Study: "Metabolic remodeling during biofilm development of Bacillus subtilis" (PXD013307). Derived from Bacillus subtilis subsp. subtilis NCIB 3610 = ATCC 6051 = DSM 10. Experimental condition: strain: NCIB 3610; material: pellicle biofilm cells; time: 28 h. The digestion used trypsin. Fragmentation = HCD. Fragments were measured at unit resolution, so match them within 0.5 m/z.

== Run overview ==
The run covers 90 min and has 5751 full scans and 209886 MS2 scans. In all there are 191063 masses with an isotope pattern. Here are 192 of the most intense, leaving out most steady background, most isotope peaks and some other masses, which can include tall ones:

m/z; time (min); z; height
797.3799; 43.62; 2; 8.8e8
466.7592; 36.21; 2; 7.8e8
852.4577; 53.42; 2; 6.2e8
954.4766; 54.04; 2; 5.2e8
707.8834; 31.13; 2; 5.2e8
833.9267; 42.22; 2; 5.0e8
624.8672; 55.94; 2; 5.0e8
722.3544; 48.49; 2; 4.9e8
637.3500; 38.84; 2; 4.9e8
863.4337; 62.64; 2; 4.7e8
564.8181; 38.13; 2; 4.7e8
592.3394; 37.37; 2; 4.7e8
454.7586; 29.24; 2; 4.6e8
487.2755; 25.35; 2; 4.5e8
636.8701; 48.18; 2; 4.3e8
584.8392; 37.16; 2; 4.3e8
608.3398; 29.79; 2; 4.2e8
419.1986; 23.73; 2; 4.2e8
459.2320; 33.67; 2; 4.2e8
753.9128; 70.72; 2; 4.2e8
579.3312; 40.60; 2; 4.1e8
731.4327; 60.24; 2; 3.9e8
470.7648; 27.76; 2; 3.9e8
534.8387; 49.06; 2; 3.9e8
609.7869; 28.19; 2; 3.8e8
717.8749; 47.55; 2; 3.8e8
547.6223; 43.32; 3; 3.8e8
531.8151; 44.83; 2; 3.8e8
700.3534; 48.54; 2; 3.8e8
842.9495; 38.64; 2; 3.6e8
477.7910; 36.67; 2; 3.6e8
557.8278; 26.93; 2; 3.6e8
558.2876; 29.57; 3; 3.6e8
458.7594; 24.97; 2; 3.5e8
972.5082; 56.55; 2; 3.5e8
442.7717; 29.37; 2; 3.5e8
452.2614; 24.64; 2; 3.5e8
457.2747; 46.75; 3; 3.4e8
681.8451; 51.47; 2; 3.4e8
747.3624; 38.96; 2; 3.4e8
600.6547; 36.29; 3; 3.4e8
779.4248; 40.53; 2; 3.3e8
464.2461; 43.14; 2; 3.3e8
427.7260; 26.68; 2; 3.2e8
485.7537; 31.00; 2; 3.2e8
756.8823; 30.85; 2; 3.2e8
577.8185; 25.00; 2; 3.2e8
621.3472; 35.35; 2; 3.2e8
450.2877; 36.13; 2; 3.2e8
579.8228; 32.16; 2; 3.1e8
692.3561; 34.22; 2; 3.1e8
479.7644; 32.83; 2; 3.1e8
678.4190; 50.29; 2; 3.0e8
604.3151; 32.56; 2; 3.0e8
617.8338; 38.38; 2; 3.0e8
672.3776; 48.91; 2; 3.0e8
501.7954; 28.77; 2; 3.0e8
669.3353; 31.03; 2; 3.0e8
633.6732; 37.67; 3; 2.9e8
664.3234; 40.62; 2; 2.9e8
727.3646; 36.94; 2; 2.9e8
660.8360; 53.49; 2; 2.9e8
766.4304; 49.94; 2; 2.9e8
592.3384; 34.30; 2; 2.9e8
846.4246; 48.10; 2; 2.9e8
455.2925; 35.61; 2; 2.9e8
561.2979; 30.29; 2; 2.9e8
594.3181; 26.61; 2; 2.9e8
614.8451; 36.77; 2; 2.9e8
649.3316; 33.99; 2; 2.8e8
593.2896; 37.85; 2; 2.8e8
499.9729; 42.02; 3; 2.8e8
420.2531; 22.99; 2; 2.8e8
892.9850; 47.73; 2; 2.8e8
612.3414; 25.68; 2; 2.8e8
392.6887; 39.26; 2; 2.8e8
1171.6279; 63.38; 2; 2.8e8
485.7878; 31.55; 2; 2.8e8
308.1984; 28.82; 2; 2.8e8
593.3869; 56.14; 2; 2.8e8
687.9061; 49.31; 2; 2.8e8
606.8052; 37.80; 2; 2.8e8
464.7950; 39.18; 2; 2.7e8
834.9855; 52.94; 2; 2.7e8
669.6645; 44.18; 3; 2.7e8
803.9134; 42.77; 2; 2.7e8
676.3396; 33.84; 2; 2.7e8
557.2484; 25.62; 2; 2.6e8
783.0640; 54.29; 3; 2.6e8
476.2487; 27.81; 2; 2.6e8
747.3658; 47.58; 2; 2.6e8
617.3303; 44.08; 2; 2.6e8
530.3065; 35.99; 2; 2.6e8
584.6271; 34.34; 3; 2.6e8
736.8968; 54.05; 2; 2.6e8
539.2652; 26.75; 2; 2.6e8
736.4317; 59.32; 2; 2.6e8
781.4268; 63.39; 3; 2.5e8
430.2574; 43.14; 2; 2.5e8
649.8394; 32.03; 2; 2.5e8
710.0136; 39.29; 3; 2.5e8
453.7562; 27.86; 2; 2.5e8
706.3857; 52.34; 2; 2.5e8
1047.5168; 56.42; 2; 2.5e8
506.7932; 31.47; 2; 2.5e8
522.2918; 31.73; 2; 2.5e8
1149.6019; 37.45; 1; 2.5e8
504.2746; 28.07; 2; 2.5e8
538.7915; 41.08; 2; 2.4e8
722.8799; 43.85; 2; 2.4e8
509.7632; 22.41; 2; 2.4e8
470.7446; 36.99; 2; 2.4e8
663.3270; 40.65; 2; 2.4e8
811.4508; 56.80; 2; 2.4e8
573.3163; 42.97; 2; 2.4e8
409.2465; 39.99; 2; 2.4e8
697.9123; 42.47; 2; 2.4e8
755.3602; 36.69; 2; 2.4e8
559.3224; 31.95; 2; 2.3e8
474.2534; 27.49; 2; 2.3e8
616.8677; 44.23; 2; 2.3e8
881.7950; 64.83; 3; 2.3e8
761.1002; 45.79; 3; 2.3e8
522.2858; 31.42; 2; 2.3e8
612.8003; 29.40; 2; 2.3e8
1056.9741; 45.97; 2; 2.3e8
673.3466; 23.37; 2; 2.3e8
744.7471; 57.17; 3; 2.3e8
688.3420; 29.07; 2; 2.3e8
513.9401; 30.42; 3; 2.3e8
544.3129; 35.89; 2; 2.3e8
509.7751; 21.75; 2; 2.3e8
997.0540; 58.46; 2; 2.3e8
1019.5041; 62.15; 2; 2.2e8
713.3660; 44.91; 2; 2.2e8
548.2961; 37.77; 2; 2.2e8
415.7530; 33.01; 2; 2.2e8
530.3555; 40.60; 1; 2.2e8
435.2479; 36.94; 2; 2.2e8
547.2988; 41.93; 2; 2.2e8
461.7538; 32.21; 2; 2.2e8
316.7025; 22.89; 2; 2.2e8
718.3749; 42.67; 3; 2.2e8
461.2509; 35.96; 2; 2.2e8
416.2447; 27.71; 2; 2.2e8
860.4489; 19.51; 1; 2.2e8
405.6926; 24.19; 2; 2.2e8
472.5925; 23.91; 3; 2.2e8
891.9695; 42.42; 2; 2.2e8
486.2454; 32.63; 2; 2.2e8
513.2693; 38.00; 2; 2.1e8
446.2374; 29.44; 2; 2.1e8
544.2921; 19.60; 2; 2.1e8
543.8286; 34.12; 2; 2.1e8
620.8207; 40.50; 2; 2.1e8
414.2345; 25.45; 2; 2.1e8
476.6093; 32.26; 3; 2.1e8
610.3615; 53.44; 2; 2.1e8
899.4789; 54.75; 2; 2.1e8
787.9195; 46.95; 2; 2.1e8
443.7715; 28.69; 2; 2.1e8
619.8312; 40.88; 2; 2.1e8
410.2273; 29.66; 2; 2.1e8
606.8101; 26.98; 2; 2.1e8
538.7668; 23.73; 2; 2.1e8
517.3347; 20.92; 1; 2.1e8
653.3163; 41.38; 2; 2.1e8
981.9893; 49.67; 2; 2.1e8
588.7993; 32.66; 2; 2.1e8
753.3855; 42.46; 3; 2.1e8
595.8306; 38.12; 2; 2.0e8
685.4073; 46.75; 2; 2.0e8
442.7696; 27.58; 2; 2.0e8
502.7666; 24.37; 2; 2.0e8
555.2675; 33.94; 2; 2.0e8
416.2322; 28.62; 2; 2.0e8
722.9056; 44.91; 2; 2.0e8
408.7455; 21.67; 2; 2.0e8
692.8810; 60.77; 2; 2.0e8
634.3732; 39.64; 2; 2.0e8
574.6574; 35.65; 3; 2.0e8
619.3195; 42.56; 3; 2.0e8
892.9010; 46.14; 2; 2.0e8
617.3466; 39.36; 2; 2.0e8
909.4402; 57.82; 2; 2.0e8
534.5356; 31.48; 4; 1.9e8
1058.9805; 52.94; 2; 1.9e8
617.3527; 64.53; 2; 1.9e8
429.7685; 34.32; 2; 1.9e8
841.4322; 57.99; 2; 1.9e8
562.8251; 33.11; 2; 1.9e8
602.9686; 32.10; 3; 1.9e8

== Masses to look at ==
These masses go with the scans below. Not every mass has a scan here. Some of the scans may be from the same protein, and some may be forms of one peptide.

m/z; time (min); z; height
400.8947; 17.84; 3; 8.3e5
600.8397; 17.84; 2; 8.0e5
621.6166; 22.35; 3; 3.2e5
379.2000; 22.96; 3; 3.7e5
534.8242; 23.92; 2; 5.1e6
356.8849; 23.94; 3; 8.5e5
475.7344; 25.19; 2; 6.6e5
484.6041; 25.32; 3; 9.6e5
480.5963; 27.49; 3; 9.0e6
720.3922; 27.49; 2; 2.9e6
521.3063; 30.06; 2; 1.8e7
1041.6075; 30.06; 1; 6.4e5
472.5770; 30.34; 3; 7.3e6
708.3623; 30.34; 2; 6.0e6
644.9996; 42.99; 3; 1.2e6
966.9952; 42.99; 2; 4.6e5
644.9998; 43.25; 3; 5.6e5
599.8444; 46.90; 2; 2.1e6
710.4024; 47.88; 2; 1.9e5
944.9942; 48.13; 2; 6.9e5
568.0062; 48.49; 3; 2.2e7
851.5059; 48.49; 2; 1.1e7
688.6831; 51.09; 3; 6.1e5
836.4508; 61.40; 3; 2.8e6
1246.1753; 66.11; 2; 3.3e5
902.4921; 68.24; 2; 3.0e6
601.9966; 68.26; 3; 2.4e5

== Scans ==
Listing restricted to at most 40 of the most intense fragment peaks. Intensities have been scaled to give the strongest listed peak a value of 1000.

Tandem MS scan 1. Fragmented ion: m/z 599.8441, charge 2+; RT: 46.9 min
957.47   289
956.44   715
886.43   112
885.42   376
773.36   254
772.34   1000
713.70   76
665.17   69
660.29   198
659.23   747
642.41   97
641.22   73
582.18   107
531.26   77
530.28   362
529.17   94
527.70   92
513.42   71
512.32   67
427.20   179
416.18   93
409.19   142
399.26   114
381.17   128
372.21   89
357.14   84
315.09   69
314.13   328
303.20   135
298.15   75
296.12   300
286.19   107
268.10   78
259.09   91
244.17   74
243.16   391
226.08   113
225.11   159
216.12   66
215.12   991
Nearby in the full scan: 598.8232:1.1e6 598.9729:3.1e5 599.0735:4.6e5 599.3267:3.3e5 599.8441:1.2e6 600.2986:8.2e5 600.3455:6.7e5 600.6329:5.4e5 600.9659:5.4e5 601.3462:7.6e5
Fragment assignments: 303.20 is y(2); 416.18 is y(3); 530.28 is y(4); 659.23 is y(5); 772.34 is y(6); 885.42 is y(7); 956.44 is y(8); 243.16 is b(2); 314.13 is b(3); 427.20 is b(4); 641.22 is y(5)-18; 225.11 is b(2)-18; 296.12 is b(3)-18; 409.19 is b(4)-18; 215.12 is a(2); 286.19 is a(3) or y(2)-17; 399.26 is a(4) or y(3)-17; 531.26 is y(4)+i; 660.29 is y(5)+i; 773.36 is y(6)+i; 886.43 is y(7)+i; 957.47 is y(8)+i
Plausible peptides:
1. EIALLENLQR (0.99)

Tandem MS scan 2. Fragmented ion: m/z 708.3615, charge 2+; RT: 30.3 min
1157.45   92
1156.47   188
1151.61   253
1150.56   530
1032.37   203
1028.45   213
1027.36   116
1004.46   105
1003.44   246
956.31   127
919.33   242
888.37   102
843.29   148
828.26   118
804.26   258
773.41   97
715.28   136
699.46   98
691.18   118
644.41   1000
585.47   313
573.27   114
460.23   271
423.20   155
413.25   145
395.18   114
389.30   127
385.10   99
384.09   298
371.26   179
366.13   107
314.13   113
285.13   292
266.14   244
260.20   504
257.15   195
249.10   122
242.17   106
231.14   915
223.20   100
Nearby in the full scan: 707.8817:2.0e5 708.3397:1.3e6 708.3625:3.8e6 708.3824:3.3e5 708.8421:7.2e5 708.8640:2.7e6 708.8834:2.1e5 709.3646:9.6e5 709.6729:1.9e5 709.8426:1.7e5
Fragment assignments: 260.20 is y(2); 389.30 is y(3); 460.23 is y(4); 573.27 is y(5); 644.41 is y(6); 773.41 is y(7); 888.37 is y(8); 1003.44 is y(9); 1150.56 is y(10); 266.14 is b(2); 413.25 is b(3); 843.29 is b(7); 956.31 is b(8); 1027.36 is b(9); 1156.47 is b(10); 242.17 is y(2)-18; 371.26 is y(3)-18; 249.10 is b(2)-17; 395.18 is b(3)-18; 699.46 is parent-18^2; 1004.46 is y(9)+i; 1151.61 is y(10)+i; 1157.45 is b(10)+i
Plausible peptides:
1. KHFDDEALAELK (0.99)

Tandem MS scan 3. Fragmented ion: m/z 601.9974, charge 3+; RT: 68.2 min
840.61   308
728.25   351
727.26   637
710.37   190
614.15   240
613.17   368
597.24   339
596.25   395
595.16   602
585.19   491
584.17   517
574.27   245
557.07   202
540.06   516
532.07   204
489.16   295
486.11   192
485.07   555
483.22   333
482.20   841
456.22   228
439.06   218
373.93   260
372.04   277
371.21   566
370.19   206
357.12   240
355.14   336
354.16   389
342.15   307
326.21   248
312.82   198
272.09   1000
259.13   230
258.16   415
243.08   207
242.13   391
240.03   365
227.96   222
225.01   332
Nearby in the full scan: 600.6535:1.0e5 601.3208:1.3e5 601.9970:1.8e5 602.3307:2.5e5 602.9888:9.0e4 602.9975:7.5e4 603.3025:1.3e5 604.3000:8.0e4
Fragment assignments: 272.09 is y(2); 371.21 is y(3); 613.17 is y(5); 727.26 is y(6); 225.01 is b(2); 354.16 is b(3); 482.20 is b(4); 595.16 is b(5); 326.21 is a(3); 485.07 is y(4) or y(8)^2; 483.22 is b(4)+i; 728.25 is y(6)+i
Plausible peptides:
1. [Gln->pyro-Glu]-QLEQLIQQLNQNVPR (0.99)

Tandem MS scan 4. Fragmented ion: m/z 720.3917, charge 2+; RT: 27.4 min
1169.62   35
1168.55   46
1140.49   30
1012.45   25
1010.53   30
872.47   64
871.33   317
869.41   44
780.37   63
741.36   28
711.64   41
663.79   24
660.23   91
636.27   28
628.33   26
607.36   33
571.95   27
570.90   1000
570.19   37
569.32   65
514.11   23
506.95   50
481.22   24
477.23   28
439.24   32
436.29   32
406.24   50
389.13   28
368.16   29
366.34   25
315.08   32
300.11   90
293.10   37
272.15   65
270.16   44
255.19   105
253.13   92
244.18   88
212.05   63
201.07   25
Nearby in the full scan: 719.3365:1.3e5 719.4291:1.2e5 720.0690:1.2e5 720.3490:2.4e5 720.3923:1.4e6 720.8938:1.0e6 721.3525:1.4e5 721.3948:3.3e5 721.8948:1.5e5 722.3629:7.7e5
Fragment assignments: 660.23 is y(5); 871.33 is y(7); 436.29 is y(7)^2; 570.90 is y(9)^2; 628.33 is y(10)^2; 663.79 is y(11)^2; 300.11 is b(3); 569.32 is b(5); 780.37 is b(7); 1168.55 is b(10); 255.19 is y(2)-17; 1010.53 is y(8)-17; 872.47 is y(7)+i; 1169.62 is b(10)+i
Plausible peptides:
1. IADLRPNPYQPR (0.99)

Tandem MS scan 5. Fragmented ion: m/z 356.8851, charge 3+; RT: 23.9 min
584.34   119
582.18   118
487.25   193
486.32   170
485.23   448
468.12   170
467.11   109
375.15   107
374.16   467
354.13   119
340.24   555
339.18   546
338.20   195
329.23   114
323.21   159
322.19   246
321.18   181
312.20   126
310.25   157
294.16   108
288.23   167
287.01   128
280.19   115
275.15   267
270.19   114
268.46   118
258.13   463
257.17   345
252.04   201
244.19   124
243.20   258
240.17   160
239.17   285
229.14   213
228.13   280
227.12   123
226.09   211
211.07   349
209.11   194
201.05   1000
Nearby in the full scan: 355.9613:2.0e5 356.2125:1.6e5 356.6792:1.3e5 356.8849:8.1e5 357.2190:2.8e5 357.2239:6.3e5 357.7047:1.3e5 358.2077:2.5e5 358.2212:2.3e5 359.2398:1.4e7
Fragment assignments: 275.15 is y(2); 374.16 is y(3); 487.25 is y(4); 584.34 is y(5); 485.23 is b(4); 257.17 is y(2)-18; 258.13 is y(2)-17; 226.09 is b(2)-17; 338.20 is b(3)-18; 243.20 is b(2) or b(4)^2; 339.18 is b(3)-17 or b(6)-18^2; 375.15 is y(3)+i; 486.32 is b(4)+i
Plausible peptides:
1. NKLEPLVQK (0.99)

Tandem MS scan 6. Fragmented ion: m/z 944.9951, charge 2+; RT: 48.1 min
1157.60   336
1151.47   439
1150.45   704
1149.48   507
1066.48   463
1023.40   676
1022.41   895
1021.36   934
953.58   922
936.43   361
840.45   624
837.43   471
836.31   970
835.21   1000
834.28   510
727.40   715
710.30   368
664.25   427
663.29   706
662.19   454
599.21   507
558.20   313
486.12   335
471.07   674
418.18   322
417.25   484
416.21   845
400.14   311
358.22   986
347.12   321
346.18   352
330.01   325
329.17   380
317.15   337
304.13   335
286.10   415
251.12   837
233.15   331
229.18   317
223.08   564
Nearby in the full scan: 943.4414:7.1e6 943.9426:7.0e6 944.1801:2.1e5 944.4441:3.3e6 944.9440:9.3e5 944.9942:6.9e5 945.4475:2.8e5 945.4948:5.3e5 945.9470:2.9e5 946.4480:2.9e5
Fragment assignments: 358.22 is y(4); 599.21 is y(6); 727.40 is y(7); 840.45 is y(8); 953.58 is y(9); 251.12 is b(2); 223.08 is a(2)
Plausible peptides:
1. YSDNTAGNILLQQLGGPK (0.90)

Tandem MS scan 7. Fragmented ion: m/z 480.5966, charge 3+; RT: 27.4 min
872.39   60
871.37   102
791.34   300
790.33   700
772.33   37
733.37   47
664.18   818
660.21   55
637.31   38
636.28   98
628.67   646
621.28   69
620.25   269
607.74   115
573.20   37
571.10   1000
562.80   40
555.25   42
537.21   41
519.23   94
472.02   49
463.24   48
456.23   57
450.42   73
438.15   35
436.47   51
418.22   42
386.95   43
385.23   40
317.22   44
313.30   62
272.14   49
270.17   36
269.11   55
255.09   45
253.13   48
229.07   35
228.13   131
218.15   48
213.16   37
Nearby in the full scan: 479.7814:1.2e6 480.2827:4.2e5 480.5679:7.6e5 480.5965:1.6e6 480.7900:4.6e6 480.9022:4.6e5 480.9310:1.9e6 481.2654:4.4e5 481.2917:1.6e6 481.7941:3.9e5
The same neutral mass as scan 4, at another charge and at about the same time. The peaks in common include scan 4's y(5), y(7), y(7)^2, y(9)^2, y(10)^2 and y(11)^2.
Fragment assignments: 660.21 is y(5); 871.37 is y(7); 436.47 is y(7)^2; 571.10 is y(9)^2; 628.67 is y(10)^2; 664.18 is y(11)^2; 255.09 is y(2)-17; 872.39 is y(7)+i
Plausible peptides:
1. IADLRPNPYQPR (0.99)

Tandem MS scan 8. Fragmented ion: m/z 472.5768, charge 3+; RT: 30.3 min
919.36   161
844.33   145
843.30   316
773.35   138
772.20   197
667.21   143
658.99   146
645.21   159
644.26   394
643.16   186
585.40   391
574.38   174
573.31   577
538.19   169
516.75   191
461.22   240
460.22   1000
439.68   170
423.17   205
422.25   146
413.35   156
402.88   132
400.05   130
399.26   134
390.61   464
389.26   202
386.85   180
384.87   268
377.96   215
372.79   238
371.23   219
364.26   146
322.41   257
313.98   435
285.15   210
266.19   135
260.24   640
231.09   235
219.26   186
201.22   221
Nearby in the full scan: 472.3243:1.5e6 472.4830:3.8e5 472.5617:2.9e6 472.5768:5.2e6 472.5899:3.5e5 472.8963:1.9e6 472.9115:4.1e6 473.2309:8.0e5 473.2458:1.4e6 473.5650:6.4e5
The same neutral mass as scan 2, in a different charge state and at about the same time. Recurring here: that scan's b(2), b(7), y(2), y(3), y(4) and y(5).
Fragment assignments: 260.24 is y(2); 389.26 is y(3); 460.22 is y(4); 573.31 is y(5); 266.19 is b(2); 643.16 is b(5); 772.20 is b(6); 386.85 is b(6)^2; 843.30 is b(7); 422.25 is b(7)^2; 371.23 is y(3)-18; 322.41 is b(5)^2 or y(6)^2; 413.35 is b(3) or b(7)-18^2; 644.26 is y(6) or y(11)^2; 461.22 is y(4)+i; 574.38 is y(5)+i; 844.33 is b(7)+i
Plausible peptides:
1. KHFDDEALAELK (0.99)

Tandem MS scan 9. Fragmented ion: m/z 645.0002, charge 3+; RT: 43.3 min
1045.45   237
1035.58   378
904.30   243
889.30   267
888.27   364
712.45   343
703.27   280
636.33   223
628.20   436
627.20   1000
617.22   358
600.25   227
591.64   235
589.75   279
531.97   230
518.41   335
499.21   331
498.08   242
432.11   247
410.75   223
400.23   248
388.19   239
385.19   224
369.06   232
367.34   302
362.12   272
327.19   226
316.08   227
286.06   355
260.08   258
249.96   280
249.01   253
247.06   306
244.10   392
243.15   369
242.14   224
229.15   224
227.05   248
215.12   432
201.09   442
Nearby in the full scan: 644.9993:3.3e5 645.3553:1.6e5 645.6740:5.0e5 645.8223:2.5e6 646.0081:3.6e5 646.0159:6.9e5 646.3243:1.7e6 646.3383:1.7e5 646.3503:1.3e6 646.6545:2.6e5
Fragment assignments: 1035.58 is y(9); 518.41 is y(9)^2; 600.25 is y(10)^2; 400.23 is y(10)^3; 1045.45 is b(8); 362.12 is b(3)-18
Plausible peptides:
1. ESYLQNYFGTTVNIKR (0.60)

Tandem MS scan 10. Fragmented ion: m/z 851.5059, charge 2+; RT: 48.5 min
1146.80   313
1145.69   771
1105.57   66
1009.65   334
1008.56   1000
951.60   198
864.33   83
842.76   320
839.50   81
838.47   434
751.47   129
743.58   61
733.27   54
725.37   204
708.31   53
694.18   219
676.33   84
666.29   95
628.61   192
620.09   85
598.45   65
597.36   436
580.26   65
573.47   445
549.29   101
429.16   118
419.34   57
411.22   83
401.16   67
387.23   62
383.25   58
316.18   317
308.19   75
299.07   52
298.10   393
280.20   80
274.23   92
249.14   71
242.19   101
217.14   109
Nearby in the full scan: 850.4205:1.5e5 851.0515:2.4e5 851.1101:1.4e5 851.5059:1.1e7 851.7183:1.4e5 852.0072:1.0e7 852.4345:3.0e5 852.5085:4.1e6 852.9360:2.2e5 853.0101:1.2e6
Fragment assignments: 274.23 is y(2); 387.23 is y(3); 597.36 is y(5); 725.37 is y(6); 838.47 is y(7); 951.60 is y(8); 1008.56 is y(9); 1145.69 is y(10); 573.47 is y(10)^2; 743.58 is y(13)^2; 217.14 is b(2); 316.18 is b(3); 429.16 is b(4); 751.47 is b(7); 864.33 is b(8); 1105.57 is b(10); 580.26 is y(5)-17; 708.31 is y(6)-17; 298.10 is b(3)-18; 411.22 is b(4)-18; 676.33 is b(6)-18; 733.27 is b(7)-18; 401.16 is a(4); 666.29 is a(6); 694.18 is b(6) or y(12)^2; 842.76 is parent-18^2; 598.45 is y(5)+i; 839.50 is y(7)+i; 1009.65 is y(9)+i; 1146.80 is y(10)+i
Plausible peptides:
1. ESVLQHGILQPLIVR (0.99)

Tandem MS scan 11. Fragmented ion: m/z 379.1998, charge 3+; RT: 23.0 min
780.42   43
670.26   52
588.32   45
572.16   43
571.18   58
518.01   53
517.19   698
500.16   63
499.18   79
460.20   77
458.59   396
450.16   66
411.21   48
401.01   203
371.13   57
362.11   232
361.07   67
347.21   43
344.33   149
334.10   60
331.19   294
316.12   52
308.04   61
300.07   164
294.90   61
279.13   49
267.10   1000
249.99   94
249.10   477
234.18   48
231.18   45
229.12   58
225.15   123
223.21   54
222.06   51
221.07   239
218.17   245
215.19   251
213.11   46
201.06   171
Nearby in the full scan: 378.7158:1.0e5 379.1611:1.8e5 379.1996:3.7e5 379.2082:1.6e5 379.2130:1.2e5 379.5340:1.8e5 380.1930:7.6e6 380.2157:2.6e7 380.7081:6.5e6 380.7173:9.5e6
Fragment assignments: 331.19 is y(2); 460.20 is y(3); 517.19 is y(4); 588.32 is y(5); 294.90 is y(5)^2; 344.33 is y(6)^2; 401.01 is y(7)^2; 458.59 is y(8)^2; 221.07 is b(2); 225.15 is b(4)^2; 499.18 is y(4)-18; 308.04 is a(3); 518.01 is y(4)+i
Plausible peptides:
1. GYDIVAGERR (0.99)

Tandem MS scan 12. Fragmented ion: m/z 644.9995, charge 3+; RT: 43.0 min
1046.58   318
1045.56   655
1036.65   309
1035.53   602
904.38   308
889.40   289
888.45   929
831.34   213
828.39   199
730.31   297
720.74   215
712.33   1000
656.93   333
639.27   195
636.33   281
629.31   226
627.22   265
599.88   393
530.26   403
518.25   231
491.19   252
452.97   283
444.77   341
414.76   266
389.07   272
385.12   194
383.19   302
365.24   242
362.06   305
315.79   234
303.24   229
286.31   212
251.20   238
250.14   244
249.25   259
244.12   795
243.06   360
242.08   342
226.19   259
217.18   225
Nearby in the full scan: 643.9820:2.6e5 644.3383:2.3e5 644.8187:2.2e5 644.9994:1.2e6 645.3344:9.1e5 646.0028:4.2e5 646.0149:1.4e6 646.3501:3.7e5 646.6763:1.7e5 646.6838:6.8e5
Fragment assignments: 303.24 is y(2); 530.26 is y(4); 629.31 is y(5); 730.31 is y(6); 831.34 is y(7); 888.45 is y(8); 444.77 is y(8)^2; 1035.53 is y(9); 518.25 is y(9)^2; 599.88 is y(10)^2; 656.93 is y(11)^2; 720.74 is y(12)^2; 362.06 is b(3)-18; 639.27 is parent-18^3; 889.40 is y(8)+i; 1036.65 is y(9)+i
Plausible peptides:
1. ESYLQNYFGTTVNIKR (0.99)

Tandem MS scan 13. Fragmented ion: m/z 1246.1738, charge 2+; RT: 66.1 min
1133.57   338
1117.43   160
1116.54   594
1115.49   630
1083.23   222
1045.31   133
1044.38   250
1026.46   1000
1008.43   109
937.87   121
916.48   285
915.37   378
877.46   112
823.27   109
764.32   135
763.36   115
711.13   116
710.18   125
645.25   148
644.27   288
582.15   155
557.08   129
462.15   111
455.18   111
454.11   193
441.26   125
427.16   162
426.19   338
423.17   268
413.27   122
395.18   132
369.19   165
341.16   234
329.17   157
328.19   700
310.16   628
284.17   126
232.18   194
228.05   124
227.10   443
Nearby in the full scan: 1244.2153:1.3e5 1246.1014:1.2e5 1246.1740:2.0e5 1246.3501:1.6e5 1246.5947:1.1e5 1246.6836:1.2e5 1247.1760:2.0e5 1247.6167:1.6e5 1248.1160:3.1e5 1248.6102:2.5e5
Fragment assignments: 232.18 is y(2); 369.19 is y(3); 426.19 is y(4); 644.27 is y(6); 915.37 is y(9); 1044.38 is y(10); 1115.49 is y(11); 227.10 is b(2); 328.19 is b(3); 441.26 is b(4); 310.16 is b(3)-18; 423.17 is b(4)-18; 763.36 is b(7)-18; 764.32 is b(7)-17; 877.46 is b(8)-17; 413.27 is a(4); 1026.46 is y(19)^2 or y(10)-18; 1133.57 is b(10)-17 or y(21)^2; 645.25 is y(6)+i; 916.48 is y(9)+i; 1045.31 is y(10)+i
Plausible peptides:
1. LLTLPENIQQLIAEGTLSMGHGR (0.99)

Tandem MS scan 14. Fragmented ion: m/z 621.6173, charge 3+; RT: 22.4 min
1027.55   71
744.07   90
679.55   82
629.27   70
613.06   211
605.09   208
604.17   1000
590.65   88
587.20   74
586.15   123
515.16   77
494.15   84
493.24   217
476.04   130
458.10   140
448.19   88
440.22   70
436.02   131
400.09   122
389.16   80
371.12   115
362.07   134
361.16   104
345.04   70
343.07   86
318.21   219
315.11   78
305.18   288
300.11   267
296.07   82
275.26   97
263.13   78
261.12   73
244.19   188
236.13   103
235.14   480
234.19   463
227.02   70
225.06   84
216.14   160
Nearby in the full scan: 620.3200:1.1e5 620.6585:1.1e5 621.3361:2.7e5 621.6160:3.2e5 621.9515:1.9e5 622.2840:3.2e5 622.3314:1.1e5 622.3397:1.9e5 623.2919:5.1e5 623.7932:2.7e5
Fragment assignments: 261.12 is y(2); 362.07 is y(3); 1027.55 is y(9); 679.55 is y(12)^2; 744.07 is y(13)^2; 263.13 is b(2); 244.19 is y(2)-17; 345.04 is y(3)-17; 235.14 is a(2)
Plausible peptides:
1. YVNEAMQGQHDDITNK (0.90)

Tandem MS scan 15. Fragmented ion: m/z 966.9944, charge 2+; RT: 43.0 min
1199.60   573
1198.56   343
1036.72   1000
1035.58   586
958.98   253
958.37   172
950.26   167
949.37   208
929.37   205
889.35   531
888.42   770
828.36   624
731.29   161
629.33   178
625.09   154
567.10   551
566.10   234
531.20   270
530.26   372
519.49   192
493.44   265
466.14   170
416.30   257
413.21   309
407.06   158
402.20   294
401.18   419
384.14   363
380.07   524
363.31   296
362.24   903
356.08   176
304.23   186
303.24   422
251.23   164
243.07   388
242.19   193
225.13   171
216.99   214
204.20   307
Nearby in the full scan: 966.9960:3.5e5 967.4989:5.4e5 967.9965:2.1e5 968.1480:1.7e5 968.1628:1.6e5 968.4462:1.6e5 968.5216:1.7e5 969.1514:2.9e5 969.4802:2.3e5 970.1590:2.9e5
Same neutral mass as scan 12, at another charge and at about the same time. Shared peaks include scan 12's y(2), y(4), y(5), y(8) and y(9).
Fragment assignments: 303.24 is y(2); 416.30 is y(3); 530.26 is y(4); 629.33 is y(5); 888.42 is y(8); 1035.58 is y(9); 1198.56 is y(10); 216.99 is b(2); 380.07 is b(3); 889.35 is y(8)+i
Plausible peptides:
1. ESYLQNYFGTTVNIKR (0.99)

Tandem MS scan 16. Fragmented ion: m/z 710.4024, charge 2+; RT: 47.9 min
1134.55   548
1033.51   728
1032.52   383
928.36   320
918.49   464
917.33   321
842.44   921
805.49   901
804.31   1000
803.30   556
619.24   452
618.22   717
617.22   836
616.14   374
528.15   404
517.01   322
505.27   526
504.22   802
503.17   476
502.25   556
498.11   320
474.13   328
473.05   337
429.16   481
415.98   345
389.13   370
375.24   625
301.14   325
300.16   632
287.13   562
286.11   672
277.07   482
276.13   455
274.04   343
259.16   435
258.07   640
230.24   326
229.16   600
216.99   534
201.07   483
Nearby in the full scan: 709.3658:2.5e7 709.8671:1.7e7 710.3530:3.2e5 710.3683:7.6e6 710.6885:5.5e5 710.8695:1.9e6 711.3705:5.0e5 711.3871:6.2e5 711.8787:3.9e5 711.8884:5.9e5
Fragment assignments: 274.04 is y(2); 375.24 is y(3); 616.14 is y(5); 928.36 is y(8); 201.07 is b(2); 258.07 is b(3); 804.31 is b(8); 917.33 is b(9)
Plausible peptides:
1. SIGAYQAILQTVR (0.99)

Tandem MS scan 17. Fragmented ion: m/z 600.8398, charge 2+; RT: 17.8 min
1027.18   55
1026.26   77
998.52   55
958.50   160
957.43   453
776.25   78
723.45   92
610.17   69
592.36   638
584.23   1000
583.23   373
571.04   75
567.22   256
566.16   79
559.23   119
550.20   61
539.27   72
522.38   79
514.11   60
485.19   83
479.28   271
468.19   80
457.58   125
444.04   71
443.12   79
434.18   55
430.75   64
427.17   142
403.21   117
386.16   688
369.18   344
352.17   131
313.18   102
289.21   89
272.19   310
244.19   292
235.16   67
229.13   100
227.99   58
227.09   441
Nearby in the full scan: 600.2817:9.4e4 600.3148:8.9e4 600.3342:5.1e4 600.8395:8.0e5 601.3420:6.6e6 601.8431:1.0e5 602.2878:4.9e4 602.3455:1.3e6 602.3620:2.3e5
Fragment assignments: 539.27 is y(4); 610.17 is y(5); 723.45 is y(6); 430.75 is y(7)^2; 957.43 is y(8); 479.28 is y(8)^2; 244.19 is b(2); 776.25 is b(7); 457.58 is b(8)^2; 522.38 is y(4)-17; 227.09 is b(2)-17; 313.18 is a(3); 998.52 is a(9); 958.50 is y(8)+i
Plausible peptides:
1. SRPHIANHLR (0.99)

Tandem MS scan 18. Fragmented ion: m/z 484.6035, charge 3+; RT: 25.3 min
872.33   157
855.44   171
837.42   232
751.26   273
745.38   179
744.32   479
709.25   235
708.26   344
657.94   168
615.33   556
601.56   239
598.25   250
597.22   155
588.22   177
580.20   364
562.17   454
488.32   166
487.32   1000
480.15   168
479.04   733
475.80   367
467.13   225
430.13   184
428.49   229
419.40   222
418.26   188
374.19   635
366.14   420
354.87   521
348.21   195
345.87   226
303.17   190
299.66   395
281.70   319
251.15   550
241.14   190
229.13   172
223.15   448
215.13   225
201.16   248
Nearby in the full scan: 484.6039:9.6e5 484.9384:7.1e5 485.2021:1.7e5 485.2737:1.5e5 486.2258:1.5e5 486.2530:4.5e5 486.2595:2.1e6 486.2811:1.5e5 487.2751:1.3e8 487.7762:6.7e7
Fragment assignments: 303.17 is y(2); 374.19 is y(3); 487.32 is y(4); 615.33 is y(5); 744.32 is y(6); 872.33 is y(7); 601.56 is y(10)^2; 657.94 is y(11)^2; 251.15 is b(2); 366.14 is b(3); 580.20 is b(5); 708.26 is b(6); 354.87 is b(6)^2; 837.42 is b(7); 419.40 is b(7)^2; 855.44 is y(7)-17; 345.87 is b(6)-18^2; 223.15 is a(2); 488.32 is y(4)+i; 745.38 is y(6)+i
Plausible peptides:
1. HLDLTQEQLAKR (0.99)

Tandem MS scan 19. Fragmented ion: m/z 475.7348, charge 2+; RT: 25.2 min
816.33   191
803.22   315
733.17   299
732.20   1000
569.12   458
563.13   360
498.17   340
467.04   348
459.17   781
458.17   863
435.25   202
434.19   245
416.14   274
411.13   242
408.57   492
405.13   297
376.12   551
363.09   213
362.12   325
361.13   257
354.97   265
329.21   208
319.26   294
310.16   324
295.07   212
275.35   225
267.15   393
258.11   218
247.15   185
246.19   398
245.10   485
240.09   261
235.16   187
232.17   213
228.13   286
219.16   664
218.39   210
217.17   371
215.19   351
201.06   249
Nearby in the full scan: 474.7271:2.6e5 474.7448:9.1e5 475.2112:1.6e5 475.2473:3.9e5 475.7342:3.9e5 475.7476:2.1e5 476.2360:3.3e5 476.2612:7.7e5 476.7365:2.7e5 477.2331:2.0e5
Fragment assignments: 310.16 is y(2); 411.13 is y(3); 498.17 is y(4); 569.12 is y(5); 732.20 is y(6); 803.22 is y(7); 219.16 is b(2); 201.06 is b(2)-18; 467.04 is parent-18^2; 733.17 is y(6)+i
Plausible peptides:
1. FAYASTYK (0.98)

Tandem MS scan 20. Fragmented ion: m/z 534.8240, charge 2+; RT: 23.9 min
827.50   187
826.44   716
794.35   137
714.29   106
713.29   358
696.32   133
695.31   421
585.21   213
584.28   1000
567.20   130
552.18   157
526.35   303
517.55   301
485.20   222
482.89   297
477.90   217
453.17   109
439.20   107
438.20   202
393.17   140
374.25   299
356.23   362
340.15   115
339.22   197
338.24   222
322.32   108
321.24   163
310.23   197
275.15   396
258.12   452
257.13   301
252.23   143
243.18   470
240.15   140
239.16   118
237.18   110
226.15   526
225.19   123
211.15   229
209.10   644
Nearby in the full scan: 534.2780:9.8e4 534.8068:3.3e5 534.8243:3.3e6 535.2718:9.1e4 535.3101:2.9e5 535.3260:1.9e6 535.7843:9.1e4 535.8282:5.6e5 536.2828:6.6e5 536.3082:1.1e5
Same neutral mass as scan 5, in a different charge state and at about the same time. Shared peaks include scan 5's b(4), y(2), y(3) and y(5).
Fragment assignments: 275.15 is y(2); 374.25 is y(3); 584.28 is y(5); 713.29 is y(6); 826.44 is y(7); 477.90 is y(8)^2; 243.18 is b(2); 356.23 is b(3); 485.20 is b(4); 695.31 is b(6); 794.35 is b(7); 257.13 is y(2)-18; 258.12 is y(2)-17; 226.15 is b(2)-17; 338.24 is b(3)-18; 585.21 is y(5)+i; 714.29 is y(6)+i; 827.50 is y(7)+i
Plausible peptides:
1. NKLEPLVQK (0.99)

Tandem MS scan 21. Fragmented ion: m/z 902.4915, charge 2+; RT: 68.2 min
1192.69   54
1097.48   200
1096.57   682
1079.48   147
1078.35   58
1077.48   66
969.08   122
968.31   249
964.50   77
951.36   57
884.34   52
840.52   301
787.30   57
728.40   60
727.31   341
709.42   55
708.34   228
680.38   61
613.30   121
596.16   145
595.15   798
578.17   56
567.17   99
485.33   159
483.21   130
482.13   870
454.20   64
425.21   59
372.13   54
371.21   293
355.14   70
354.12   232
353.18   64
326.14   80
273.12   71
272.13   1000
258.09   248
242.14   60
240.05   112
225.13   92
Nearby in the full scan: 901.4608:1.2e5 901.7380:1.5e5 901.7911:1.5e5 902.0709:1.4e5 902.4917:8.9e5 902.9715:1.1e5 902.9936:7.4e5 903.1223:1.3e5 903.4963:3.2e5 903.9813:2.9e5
The same neutral mass as scan 3, at another charge and at about the same time. Shared peaks include that scan's b(2), b(3), b(4), b(5), y(2), y(3), y(5) and y(6).
Fragment assignments: 272.13 is y(2); 371.21 is y(3); 485.33 is y(4); 613.30 is y(5); 727.31 is y(6); 840.52 is y(7); 968.31 is y(8); 1096.57 is y(9); 225.13 is b(2); 354.12 is b(3); 482.13 is b(4); 595.15 is b(5); 708.34 is b(6); 964.50 is b(8); 1077.48 is b(9); 353.18 is y(3)-18; 951.36 is y(8)-17; 1079.48 is y(9)-17; 1192.69 is y(10)-17; 578.17 is b(5)-17; 326.14 is a(3); 454.20 is a(4); 567.17 is a(5); 680.38 is a(6); 355.14 is b(3)+i; 372.13 is y(3)+i; 483.21 is b(4)+i; 596.16 is b(5)+i; 728.40 is y(6)+i; 1097.48 is y(9)+i
Plausible peptides:
1. [Gln->pyro-Glu]-QLEQLIQQLNQNVPR (0.99)

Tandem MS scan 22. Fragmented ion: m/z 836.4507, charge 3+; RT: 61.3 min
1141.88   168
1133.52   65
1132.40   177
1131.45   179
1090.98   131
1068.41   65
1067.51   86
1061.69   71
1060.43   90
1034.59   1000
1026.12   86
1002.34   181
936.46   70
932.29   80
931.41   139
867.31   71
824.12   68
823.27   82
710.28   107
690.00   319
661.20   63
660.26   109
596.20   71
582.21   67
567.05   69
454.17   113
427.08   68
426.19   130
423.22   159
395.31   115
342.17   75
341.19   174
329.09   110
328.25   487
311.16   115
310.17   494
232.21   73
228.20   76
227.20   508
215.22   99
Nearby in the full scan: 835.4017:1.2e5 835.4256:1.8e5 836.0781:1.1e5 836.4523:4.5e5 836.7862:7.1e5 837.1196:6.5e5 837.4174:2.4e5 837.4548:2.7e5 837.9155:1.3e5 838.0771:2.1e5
Against scan 13, the neutral mass is about 16.00 Da heavier. The peaks in common include scan 13's b(2), b(3), y(2) and y(4). Moved by the same mass: that scan's y(6) to 660.26, y(9) to 931.41, y(10) to 1060.43, y(11) to 1131.45.
Fragment assignments: 232.21 is y(2); 426.19 is y(4); 660.26 is y(6); 931.41 is y(9); 1060.43 is y(10); 1131.45 is y(11); 690.00 is y(19)^3; 1090.98 is y(20)^2; 227.20 is b(2); 328.25 is b(3); 310.17 is b(3)-18; 423.22 is b(4)-18; 932.29 is y(9)+i
Plausible peptides:
1. LLTLPENIQQLIAEGTLSM[Oxidation]GHGR (0.90)

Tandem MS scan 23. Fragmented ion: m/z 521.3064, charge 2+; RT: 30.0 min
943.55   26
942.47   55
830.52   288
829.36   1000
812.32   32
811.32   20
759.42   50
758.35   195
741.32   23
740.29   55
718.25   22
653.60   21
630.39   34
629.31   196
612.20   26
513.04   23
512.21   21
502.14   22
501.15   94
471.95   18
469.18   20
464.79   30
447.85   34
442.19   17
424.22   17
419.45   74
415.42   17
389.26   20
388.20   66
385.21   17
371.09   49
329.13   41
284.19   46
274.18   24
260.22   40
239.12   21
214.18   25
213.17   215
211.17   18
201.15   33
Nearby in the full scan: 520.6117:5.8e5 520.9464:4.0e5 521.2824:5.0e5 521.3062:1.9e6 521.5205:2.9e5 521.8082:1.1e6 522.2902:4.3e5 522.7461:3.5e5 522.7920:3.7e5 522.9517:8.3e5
Fragment assignments: 274.18 is y(2); 388.20 is y(3); 501.15 is y(4); 629.31 is y(5); 758.35 is y(6); 829.36 is y(7); 942.47 is y(8); 213.17 is b(2); 284.19 is b(3); 612.20 is y(5)-17; 811.32 is y(7)-18; 812.32 is y(7)-17; 512.21 is parent-18^2; 389.26 is y(3)+i; 502.14 is y(4)+i; 630.39 is y(5)+i; 759.42 is y(6)+i; 830.52 is y(7)+i; 943.55 is y(8)+i
Plausible peptides:
1. VIAEQLNVR (0.99)

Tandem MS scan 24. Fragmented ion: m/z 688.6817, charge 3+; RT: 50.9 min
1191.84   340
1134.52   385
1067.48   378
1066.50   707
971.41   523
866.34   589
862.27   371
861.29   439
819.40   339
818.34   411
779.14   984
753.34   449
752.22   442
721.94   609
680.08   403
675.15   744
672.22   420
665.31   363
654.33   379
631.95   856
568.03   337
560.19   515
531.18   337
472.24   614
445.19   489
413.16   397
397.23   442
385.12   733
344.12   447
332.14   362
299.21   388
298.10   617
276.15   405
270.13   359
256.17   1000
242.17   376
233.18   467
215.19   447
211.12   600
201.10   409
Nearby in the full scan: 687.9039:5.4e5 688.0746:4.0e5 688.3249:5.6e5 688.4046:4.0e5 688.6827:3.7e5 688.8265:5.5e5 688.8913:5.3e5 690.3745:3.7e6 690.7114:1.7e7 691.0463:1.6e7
Fragment assignments: nothing assigned
Plausible peptides: none found

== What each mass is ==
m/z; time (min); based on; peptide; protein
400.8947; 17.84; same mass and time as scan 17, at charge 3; SRPHIANHLR; spo0J
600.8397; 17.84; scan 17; SRPHIANHLR; spo0J
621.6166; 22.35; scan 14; YVNEAMQGQHDDITNK; comQ
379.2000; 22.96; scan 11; GYDIVAGERR; spo0J
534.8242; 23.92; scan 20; NKLEPLVQK; spo0J
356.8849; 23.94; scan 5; NKLEPLVQK; spo0J
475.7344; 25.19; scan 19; FAYASTYK; penP
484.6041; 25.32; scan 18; HLDLTQEQLAKR; spo0J
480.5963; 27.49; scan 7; IADLRPNPYQPR; spo0J
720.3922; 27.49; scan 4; IADLRPNPYQPR; spo0J
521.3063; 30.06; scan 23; VIAEQLNVR; spo0J
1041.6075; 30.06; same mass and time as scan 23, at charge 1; VIAEQLNVR; spo0J
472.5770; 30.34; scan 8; KHFDDEALAELK; spo0J
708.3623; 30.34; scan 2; KHFDDEALAELK; spo0J
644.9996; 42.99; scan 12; ESYLQNYFGTTVNIKR; spo0J
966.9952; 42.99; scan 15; ESYLQNYFGTTVNIKR; spo0J
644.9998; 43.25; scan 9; ESYLQNYFGTTVNIKR (uncertain); spo0J, if the peptide is right
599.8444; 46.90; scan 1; EIALLENLQR; spo0J
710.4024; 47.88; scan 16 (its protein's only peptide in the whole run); SIGAYQAILQTVR; gudD (rests on one peptide)
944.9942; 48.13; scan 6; YSDNTAGNILLQQLGGPK; penP
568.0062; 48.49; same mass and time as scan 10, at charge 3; ESVLQHGILQPLIVR; spo0J
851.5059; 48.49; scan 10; ESVLQHGILQPLIVR; spo0J
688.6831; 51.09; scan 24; unassigned; -
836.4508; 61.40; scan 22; LLTLPENIQQLIAEGTLSM[Oxidation]GHGR; spo0J
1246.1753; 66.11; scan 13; LLTLPENIQQLIAEGTLSMGHGR; spo0J
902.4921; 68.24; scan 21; [Gln->pyro-Glu]-QLEQLIQQLNQNVPR; spo0J
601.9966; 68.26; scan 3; [Gln->pyro-Glu]-QLEQLIQQLNQNVPR; spo0J

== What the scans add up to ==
- Scans 1, 2, 3, 4, 5, 7, 8, 10, 11, 12, 13, 15, 17, 18, 20, 21, 22 and 23: 12 peptides of Stage 0 sporulation protein J (spo0J, P26497). These scans cover residues 28-66, 71-80, 106-115, 133-144, 148-180, 189-221 and 238-253 of its 282 residues. Scan 9 may belong here too.
- Scans 6 and 19: 2 peptides of Beta-lactamase (penP, P39824). These scans cover residues 85-92 and 146-163 of its 306 residues.